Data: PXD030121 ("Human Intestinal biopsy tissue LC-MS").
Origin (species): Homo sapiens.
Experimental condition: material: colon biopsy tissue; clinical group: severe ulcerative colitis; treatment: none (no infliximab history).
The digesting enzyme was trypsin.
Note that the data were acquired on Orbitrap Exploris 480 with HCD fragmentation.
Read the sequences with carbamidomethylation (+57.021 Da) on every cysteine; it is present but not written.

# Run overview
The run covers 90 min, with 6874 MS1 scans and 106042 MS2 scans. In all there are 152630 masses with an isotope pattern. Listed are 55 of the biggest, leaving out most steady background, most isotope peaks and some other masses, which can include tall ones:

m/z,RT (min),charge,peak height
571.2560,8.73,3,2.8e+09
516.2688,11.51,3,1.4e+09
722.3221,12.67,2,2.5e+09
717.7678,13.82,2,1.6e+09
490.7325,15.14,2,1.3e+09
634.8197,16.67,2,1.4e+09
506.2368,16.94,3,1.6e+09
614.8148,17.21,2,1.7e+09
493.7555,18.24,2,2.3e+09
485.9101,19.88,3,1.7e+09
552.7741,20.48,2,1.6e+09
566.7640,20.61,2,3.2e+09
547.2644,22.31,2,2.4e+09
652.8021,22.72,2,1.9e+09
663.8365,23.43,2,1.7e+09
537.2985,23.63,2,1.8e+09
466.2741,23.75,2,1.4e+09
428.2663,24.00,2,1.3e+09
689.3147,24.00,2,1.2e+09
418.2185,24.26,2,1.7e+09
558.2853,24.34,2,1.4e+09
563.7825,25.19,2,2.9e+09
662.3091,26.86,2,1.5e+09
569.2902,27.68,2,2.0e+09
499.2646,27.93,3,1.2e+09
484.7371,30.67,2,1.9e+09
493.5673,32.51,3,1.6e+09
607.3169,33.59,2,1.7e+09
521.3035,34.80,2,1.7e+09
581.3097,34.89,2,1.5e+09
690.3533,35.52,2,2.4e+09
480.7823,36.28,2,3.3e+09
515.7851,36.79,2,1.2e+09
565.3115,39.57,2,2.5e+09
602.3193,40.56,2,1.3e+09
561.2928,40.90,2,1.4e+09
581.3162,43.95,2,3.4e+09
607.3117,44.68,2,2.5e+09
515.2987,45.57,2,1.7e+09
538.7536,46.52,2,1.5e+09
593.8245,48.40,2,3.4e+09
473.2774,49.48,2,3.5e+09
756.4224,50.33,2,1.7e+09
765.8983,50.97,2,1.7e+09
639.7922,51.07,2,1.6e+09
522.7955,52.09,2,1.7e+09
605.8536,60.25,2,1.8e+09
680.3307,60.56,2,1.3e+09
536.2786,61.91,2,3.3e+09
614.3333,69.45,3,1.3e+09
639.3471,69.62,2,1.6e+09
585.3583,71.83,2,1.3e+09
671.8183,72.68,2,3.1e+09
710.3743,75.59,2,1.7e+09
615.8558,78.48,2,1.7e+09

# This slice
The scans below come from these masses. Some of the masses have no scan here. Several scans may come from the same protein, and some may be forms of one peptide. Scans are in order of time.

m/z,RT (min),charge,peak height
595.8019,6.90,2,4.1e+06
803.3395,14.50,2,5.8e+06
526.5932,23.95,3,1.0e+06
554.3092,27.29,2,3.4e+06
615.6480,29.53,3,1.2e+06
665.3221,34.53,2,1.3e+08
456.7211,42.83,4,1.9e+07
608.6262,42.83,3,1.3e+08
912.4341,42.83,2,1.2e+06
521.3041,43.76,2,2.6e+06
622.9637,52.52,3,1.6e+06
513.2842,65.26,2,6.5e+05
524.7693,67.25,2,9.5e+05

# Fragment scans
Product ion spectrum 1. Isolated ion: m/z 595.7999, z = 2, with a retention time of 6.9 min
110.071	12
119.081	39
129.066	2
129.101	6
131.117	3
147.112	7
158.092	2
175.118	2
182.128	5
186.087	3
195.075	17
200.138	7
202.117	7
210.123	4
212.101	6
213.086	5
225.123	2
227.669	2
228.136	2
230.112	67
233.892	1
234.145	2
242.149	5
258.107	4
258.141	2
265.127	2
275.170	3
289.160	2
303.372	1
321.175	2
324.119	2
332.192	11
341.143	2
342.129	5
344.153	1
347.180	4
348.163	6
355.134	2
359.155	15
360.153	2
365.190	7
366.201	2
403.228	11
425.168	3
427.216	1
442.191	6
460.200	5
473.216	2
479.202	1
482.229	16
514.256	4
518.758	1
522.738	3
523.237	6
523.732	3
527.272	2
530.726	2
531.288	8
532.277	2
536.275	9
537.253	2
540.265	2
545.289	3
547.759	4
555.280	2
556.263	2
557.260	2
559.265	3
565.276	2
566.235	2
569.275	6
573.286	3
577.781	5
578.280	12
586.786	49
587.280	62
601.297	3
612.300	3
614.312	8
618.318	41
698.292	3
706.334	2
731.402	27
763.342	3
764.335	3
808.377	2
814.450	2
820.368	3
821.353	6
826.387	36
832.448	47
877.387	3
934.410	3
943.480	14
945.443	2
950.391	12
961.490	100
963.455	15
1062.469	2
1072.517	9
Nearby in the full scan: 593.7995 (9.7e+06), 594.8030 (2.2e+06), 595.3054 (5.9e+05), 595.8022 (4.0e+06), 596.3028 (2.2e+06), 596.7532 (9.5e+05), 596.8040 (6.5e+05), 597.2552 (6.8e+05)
Possible sequences:
1) TQETLSQAGQK (confident, 99%)
From: Tumor protein D54 (TPD52L2, O43399)
Ion assignments: 129.066 is internal AG; 129.101 is y1-18; 147.112 is y1; 158.092 is internal GQ-28; 186.087 is internal GQ; 202.117 is a2; 212.101 is b2-18; 213.086 is b2-17; 230.112 is b2; 258.107 is internal QE; 258.141 is y2-17; 275.170 is y2; 332.192 is y3; 341.143 is b3-18; 342.129 is b3-17; 344.153 is internal SQAG; 359.155 is b3; 366.201 is y7^2; 403.228 is y4; 442.191 is b4-18; 460.200 is b4; 514.256 is y5-17; 531.288 is y5; 536.275 is y10-18^2; 545.289 is a5; 555.280 is b5-18; 556.263 is b5-17; 573.286 is b5; 601.297 is y6-17; 618.318 is y6; 731.402 is y7; 832.448 is y8; 943.480 is y9-18; 961.490 is y9; 1072.517 is y10-17
Likely interfering peptide: LQEGPTSCSGR/2 at m/z 596.27, with 175.118 is y1; 242.149 is b2; 479.202 is y4; 566.235 is y5; 764.335 is y7; 821.353 is y8; 950.391 is y9

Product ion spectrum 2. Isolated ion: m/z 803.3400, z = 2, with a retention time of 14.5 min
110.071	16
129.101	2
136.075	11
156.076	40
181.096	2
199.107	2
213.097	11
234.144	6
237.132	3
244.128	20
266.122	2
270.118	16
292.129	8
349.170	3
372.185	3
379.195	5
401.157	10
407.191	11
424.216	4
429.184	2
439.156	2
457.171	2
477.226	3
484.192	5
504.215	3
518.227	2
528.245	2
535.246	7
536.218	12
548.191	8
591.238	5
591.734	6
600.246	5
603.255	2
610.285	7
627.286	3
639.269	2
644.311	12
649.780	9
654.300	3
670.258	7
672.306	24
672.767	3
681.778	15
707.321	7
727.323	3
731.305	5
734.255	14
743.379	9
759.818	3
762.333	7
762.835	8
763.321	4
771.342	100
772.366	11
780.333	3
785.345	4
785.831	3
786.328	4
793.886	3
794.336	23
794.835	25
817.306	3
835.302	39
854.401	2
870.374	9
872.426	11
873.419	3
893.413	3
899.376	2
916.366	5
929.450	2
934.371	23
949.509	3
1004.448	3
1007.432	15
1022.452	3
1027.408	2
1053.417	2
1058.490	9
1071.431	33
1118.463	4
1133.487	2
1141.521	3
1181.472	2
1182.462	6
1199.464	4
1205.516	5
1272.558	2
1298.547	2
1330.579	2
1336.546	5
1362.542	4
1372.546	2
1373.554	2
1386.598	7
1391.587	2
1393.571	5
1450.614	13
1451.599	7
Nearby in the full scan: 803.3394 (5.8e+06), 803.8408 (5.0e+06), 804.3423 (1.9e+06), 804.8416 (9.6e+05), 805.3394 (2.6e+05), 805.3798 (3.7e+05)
Possible sequences:
1) SGVYQHVTGEM(ox)MGGH (confident, 99%)
From: Cathepsin B (CTSB, P07858)
Ion assignments: 110.071 is imm. H; 136.075 is imm. Y; 156.076 is y1; 213.097 is y2; 237.132 is internal HV; 244.128 is b3; 266.122 is internal QH; 270.118 is y3; 292.129 is internal YQ; 379.195 is a4; 401.157 is y4; 407.191 is b4; 429.184 is internal YQH; 484.192 is y5-64; 504.215 is y10-64^2; 518.227 is b5-17; 535.246 is b5; 536.218 is y10^2; 548.191 is y5; 591.238 is y11-18^2; 591.734 is y11-17^2; 600.246 is y11^2; 603.255 is b11^2; 644.311 is a6; 649.780 is y12-64^2; 654.300 is b6-18; 670.258 is y7-64; 672.306 is b6; 672.767 is y12-18^2; 681.778 is y12^2; 731.305 is y13^2; 734.255 is y7; 759.818 is y14^2; 771.342 is precursor-64^2; 794.336 is precursor-18^2; 794.835 is precursor-18^2 13C; 835.302 is y8; 854.401 is b8-18; 870.374 is y9-64; 872.426 is b8; 916.366 is y9-18; 929.450 is b9; 934.371 is y9; 1007.432 is y10-64; 1053.417 is y10-18; 1058.490 is b10; 1071.431 is y10; 1141.521 is b11-64; 1181.472 is y11-18; 1182.462 is y11-17; 1205.516 is b11; 1272.558 is b12-64; 1298.547 is y12-64; 1336.546 is b12; 1362.542 is y12; 1386.598 is b14-64; 1393.571 is b13; 1450.614 is b14

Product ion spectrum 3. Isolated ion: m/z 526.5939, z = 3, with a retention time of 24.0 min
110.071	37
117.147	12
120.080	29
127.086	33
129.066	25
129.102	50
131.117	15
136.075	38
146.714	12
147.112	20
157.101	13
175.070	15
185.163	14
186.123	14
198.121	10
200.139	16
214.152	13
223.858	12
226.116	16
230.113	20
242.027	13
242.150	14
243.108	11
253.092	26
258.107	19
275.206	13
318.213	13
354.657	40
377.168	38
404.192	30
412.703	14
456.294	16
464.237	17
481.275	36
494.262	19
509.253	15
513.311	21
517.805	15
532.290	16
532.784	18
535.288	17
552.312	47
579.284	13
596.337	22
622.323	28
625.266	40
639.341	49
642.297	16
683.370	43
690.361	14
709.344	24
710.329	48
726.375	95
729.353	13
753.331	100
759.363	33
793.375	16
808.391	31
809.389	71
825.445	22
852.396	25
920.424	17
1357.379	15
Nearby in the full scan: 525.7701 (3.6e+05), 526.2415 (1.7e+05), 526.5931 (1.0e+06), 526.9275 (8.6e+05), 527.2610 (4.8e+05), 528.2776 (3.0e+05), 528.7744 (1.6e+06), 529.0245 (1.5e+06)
Possible sequences:
1) SWHDVQVSSAYK(carb)K (fairly confident, 90%)
From: a variant or close relative of Tumor protein D54 (TPD52L2, O43399)
Ion assignments: 110.071 is imm. H; 129.102 is y1-18; 136.075 is imm. Y; 147.112 is y1; 318.213 is y2; 377.168 is b6^2; 481.275 is y3; 535.288 is y4-17; 552.312 is y4; 622.323 is y5-17; 625.266 is b5; 639.341 is y5; 709.344 is y6-17; 726.375 is y6; 753.331 is b6; 825.445 is y7; 852.396 is b7

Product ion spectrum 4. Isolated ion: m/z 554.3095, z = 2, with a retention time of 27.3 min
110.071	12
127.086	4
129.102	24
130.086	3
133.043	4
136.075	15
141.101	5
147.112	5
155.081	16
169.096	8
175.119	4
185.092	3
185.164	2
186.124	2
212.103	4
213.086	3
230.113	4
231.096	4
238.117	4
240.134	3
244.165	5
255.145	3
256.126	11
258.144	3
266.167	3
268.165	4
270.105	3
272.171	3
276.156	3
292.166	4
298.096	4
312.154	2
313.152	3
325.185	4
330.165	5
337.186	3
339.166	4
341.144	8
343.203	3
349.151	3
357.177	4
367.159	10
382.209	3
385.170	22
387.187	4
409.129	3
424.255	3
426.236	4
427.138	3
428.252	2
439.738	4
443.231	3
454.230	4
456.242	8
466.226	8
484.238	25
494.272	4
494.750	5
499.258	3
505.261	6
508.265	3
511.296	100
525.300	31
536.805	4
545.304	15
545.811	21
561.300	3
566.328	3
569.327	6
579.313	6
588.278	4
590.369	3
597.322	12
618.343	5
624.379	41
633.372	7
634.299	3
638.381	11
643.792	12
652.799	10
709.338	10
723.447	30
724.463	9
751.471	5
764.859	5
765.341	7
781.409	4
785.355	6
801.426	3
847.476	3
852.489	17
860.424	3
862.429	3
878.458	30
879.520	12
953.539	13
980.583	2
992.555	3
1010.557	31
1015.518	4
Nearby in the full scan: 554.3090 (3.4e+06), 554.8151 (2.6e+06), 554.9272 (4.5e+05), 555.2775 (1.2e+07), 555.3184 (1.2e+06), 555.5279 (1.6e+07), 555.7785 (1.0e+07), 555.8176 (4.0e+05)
Possible sequences:
1) PGTEVIPAAPR (confident, 99%)
From: FLYWCH family member 2 (FLYWCH2, Q96CP2)
Ion assignments: 127.086 is a2; 141.101 is internal PA-28; 155.081 is b2; 169.096 is internal PA; 175.119 is y1; 213.086 is internal TE-18; 231.096 is internal TE; 238.117 is b3-18; 240.134 is internal PAA; 255.145 is y2-17; 256.126 is b3; 272.171 is y2; 312.154 is internal TEV-18; 330.165 is internal TEV; 337.186 is internal PAAP; 343.203 is y3; 357.177 is a4; 367.159 is b4-18; 385.170 is b4; 387.187 is internal GTEV; 456.242 is a5; 466.226 is b5-18; 484.238 is b5; 494.272 is y5-17; 511.296 is y5; 545.304 is precursor-18^2; 569.327 is a6; 579.313 is b6-18; 597.322 is b6; 624.379 is y6; 723.447 is y7; 852.489 is y8; 953.539 is y9; 992.555 is y10-18; 1010.557 is y10

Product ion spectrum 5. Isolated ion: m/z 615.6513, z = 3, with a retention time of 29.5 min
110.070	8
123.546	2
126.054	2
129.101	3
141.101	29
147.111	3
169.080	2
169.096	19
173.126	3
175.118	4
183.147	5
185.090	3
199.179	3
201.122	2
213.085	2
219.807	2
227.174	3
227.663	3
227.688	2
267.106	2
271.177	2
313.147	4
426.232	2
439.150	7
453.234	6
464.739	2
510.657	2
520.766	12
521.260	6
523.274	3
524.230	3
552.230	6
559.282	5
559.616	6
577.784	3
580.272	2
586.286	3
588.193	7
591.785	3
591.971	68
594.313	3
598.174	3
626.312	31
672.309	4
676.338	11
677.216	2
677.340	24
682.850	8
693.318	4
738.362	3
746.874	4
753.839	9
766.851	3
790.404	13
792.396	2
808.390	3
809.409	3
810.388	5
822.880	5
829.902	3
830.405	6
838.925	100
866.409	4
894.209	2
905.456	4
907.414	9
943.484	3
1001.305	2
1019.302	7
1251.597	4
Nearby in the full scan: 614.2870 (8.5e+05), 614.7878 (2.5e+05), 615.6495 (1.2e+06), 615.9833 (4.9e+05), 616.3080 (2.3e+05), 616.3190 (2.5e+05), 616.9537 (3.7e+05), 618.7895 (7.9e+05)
Possible sequences:
1) APPSQLPNPPASEMRPR (confident, 99%)
From: Refilin-A (RFLNA, Q6ZTI6)
Ion assignments: 141.101 is a2; 169.096 is b2; 175.118 is y1; 185.090 is internal PS; 313.147 is internal PSQ; 426.232 is internal PSQL; 520.766 is y9^2; 559.616 is y15^3; 577.784 is y10^2; 591.971 is y16^3; 594.313 is b6; 626.312 is y11^2; 672.309 is internal PASEMR; 682.850 is y12^2; 738.362 is y13-17^2; 746.874 is y13^2; 790.404 is y14^2; 830.405 is y15-17^2; 838.925 is y15^2; 943.484 is y8; 1251.597 is y11

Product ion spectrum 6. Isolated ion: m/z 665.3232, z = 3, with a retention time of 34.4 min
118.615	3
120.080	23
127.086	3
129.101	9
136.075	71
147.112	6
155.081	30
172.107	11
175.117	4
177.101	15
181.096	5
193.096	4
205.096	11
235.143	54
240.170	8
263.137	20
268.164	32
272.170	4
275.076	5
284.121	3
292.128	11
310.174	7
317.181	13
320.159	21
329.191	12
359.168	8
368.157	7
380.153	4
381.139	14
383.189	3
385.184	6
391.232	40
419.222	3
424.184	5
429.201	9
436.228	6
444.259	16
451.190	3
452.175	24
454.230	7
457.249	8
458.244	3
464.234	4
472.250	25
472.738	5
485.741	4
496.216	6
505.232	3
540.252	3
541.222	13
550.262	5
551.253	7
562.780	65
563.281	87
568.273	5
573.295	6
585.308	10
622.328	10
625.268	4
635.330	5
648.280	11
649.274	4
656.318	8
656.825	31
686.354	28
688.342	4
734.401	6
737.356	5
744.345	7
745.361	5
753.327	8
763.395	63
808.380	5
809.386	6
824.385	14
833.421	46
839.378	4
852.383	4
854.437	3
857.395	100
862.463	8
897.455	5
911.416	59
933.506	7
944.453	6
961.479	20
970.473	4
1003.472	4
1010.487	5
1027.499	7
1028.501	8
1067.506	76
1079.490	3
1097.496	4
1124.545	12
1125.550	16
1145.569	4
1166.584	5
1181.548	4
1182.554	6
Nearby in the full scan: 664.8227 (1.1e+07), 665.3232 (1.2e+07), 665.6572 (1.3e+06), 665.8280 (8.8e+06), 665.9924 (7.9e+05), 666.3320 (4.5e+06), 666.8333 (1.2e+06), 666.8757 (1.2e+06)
Possible sequences:
1) SWHDVQVSSAYVK(carb)TSEK (tentative, 40%)
From: Tumor protein D54 (TPD52L2, O43399), if the peptide is right
Ion assignments: 129.101 is y1-18; 136.075 is imm. Y; 147.112 is y1; 368.157 is b6-18^2; 464.234 is y4; 540.252 is b10-18^2; 562.780 is y10-18^2; 563.281 is y10-18^2 13C; 625.268 is b5; 635.330 is y5; 734.401 is y6; 753.327 is b6; 897.455 is y7; 1079.490 is b10-18; 1097.496 is b10; 1124.545 is y10-18; 1125.550 is y10-17

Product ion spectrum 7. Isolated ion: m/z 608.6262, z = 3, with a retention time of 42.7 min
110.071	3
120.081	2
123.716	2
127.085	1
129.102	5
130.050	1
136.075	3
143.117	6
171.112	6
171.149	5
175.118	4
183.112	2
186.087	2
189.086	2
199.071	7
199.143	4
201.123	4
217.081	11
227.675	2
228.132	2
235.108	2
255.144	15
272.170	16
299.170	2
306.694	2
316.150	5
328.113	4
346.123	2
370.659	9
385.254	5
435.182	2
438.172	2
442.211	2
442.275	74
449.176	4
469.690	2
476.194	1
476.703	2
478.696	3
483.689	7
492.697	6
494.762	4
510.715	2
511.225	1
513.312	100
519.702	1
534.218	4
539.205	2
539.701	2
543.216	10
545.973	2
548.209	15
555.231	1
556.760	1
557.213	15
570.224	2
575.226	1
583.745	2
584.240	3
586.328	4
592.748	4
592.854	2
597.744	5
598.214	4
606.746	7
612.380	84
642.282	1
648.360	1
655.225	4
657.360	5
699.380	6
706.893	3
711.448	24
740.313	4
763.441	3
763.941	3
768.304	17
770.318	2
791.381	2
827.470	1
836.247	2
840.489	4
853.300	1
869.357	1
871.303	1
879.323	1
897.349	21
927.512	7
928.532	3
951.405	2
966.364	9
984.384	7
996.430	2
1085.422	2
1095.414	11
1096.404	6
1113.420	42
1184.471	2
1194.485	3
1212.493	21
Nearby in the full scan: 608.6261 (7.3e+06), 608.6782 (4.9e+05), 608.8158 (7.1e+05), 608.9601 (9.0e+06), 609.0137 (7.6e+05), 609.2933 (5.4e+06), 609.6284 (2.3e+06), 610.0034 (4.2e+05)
Possible sequences:
1) GQDHCGIESEVVAGIPR (confident, 99%)
From: Cathepsin B (CTSB, P07858)
Ion assignments: 110.071 is imm. H; 143.117 is internal GI-28; 171.112 is internal GI; 171.149 is internal VV-28; 175.118 is y1; 186.087 is b2; 189.086 is internal ES-28; 199.071 is internal ES-18; 199.143 is internal VV; 217.081 is internal ES; 228.132 is internal VAG; 255.144 is y2-17; 272.170 is y2; 306.694 is y6^2; 316.150 is internal SEV; 328.113 is b6^2; 346.123 is internal ESE; 385.254 is y3; 438.172 is b4; 442.275 is y4; 449.176 is b8^2; 483.689 is b9-18^2; 492.697 is b9^2; 513.312 is y5; 548.209 is b10-18^2; 557.213 is b10^2; 597.744 is b11-18^2; 606.746 is b11^2; 612.380 is y6; 655.225 is b6; 711.448 is y7; 740.313 is a7; 768.304 is b7; 840.489 is y8; 869.357 is a8; 897.349 is b8; 927.512 is y9; 966.364 is b9-18; 984.384 is b9; 1085.422 is a10; 1095.414 is b10-18; 1096.404 is b10-17; 1113.420 is b10; 1194.485 is b11-18; 1212.493 is b11

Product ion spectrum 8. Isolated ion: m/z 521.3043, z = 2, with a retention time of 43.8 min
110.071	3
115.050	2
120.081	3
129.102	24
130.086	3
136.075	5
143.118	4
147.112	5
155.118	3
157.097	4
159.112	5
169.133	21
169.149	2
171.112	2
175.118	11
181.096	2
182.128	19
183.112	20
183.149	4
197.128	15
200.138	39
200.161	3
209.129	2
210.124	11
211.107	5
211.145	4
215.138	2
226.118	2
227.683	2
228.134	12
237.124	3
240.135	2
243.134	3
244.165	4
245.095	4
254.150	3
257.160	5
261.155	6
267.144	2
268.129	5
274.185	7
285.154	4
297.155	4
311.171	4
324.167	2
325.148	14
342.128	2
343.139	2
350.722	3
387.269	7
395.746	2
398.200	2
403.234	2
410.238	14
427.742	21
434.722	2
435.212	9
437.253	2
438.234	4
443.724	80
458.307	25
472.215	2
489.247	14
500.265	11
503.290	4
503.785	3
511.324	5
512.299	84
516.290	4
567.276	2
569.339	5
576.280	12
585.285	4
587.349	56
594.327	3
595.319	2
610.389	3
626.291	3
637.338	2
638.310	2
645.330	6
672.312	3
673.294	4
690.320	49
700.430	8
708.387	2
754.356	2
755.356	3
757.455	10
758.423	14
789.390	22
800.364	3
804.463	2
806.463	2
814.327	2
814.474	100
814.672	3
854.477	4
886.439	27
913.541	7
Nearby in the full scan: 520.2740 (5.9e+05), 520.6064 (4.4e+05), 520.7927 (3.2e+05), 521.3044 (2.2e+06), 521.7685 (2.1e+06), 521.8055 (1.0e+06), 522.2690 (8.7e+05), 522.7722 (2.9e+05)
Possible sequences:
1) QVGGIEALVR (confident, 99%)
From: Catenin beta-1 (CTNNB1, P35222)
Ion assignments: 115.050 is internal GG; 129.102 is internal VG-28; 143.118 is internal GI-28; 157.097 is internal VG; 171.112 is internal GI; 175.118 is y1; 200.138 is a2; 210.124 is b2-18; 211.107 is b2-17; 215.138 is internal IE-28; 228.134 is b2; 243.134 is internal IE; 257.160 is a3; 267.144 is b3-18; 268.129 is b3-17; 274.185 is y2; 285.154 is b3; 324.167 is b4-18; 325.148 is b4-17; 350.722 is y6^2; 387.269 is y3; 437.253 is b5-18; 438.234 is b5-17; 458.307 is y4; 512.299 is precursor-18^2; 567.276 is b6-17; 569.339 is y5-18; 587.349 is y5; 638.310 is b7-17; 700.430 is y6; 757.455 is y7; 814.474 is y8; 913.541 is y9

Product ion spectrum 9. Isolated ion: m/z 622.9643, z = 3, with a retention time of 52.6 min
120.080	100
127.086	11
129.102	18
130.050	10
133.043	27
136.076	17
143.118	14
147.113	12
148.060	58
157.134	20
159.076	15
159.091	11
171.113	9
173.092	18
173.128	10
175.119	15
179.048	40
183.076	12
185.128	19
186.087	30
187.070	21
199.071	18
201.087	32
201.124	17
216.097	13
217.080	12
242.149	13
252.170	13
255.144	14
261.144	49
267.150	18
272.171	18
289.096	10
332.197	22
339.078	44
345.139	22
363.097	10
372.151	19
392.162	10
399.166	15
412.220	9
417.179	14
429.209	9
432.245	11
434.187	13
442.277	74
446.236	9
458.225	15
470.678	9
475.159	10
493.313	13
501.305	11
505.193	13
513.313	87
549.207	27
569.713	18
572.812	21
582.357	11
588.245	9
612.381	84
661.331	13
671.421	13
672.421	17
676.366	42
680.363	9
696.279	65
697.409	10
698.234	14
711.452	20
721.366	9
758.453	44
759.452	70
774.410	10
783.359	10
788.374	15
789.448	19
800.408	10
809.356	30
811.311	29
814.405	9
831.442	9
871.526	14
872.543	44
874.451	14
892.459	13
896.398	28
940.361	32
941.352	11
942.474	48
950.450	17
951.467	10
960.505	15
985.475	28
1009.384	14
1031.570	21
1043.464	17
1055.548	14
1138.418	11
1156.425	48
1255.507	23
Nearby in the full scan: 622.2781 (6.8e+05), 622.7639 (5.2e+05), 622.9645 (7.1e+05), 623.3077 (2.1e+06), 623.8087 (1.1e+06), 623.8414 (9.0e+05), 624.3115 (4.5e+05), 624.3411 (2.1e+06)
Possible sequences: no peptide assigned

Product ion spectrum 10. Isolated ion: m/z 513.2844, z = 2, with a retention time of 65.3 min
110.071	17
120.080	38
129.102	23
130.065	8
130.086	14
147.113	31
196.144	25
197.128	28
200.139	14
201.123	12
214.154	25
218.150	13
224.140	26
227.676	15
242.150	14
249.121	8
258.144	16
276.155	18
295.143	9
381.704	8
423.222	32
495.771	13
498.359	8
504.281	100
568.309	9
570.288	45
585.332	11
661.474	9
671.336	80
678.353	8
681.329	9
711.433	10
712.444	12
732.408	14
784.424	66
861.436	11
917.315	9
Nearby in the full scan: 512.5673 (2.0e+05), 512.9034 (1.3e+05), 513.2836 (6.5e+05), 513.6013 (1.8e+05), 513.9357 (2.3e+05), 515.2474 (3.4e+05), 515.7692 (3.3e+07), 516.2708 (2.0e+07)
Possible sequences:
1) QLLTFFEK (confident, 99%)
From: GDNF family receptor alpha-3 (GFRA3, O60609)
Ion assignments: 120.080 is imm. F; 129.102 is y1-18; 130.086 is y1-17; 147.113 is y1; 214.154 is a2; 224.140 is b2-18; 242.150 is b2; 249.121 is internal TF; 258.144 is y2-18; 276.155 is y2; 295.143 is internal FF; 423.222 is y3; 504.281 is precursor-18^2; 570.288 is y4; 585.332 is b5-18; 671.336 is y5; 732.408 is b6-18; 784.424 is y6

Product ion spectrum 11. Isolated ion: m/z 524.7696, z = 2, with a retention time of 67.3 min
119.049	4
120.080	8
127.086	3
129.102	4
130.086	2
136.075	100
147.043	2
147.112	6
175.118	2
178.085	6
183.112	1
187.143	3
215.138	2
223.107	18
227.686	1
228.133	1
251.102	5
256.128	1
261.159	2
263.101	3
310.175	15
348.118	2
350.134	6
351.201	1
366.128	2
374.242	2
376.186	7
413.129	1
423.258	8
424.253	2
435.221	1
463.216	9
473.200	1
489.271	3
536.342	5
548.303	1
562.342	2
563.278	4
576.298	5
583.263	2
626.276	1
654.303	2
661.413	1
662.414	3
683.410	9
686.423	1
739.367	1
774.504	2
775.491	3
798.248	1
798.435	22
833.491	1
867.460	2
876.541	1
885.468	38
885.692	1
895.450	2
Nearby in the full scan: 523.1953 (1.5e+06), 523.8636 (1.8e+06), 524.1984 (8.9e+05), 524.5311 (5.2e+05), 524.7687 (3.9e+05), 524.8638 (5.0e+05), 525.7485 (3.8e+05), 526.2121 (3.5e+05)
Possible sequences:
1) YSDFLLYK (confident, 99%)
From: Cathepsin B (CTSB, P07858)
Ion assignments: 120.080 is imm. F; 129.102 is y1-18; 130.086 is y1-17; 136.075 is imm. Y; 147.112 is y1; 223.107 is a2; 251.102 is b2; 261.159 is internal FL; 263.101 is internal DF; 310.175 is y2; 348.118 is b3-18; 350.134 is internal SDF; 366.128 is b3; 374.242 is internal FLL; 376.186 is internal DFL; 423.258 is y3; 463.216 is internal SDFL; 489.271 is internal DFLL; 536.342 is y4; 626.276 is b5; 683.410 is y5; 739.367 is b6; 798.435 is y6; 867.460 is y7-18; 885.468 is y7

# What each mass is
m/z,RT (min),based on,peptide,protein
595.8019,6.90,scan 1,TQETLSQAGQK,TPD52L2
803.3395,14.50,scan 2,SGVYQHVTGEM(ox)MGGH,CTSB
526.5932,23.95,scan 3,SWHDVQVSSAYK(carb)K,a variant or close relative of TPD52L2
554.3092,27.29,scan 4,PGTEVIPAAPR,FLYWCH2
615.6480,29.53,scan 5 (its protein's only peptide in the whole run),APPSQLPNPPASEMRPR,RFLNA (rests on one peptide)
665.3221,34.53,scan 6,SWHDVQVSSAYVK(carb)TSEK (only a guess),"TPD52L2, if the peptide is right"
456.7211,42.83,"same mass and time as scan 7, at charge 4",GQDHCGIESEVVAGIPR,CTSB
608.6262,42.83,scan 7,GQDHCGIESEVVAGIPR,CTSB
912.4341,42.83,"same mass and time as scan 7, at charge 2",GQDHCGIESEVVAGIPR,CTSB
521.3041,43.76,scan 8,QVGGIEALVR,CTNNB1
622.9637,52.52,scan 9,unknown,-
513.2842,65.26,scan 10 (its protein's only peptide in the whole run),QLLTFFEK,GFRA3 (rests on one peptide)
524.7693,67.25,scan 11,YSDFLLYK,CTSB

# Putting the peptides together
- Scans 1 and 3: 2 peptides of Tumor protein D54 (TPD52L2, O43399) or of its close relatives. Scan 6 may belong here too.
- Scans 2, 7 and 11: 3 peptides of Cathepsin B (CTSB, P07858). These scans cover residues 256-278 and 315-331 of its 339 residues.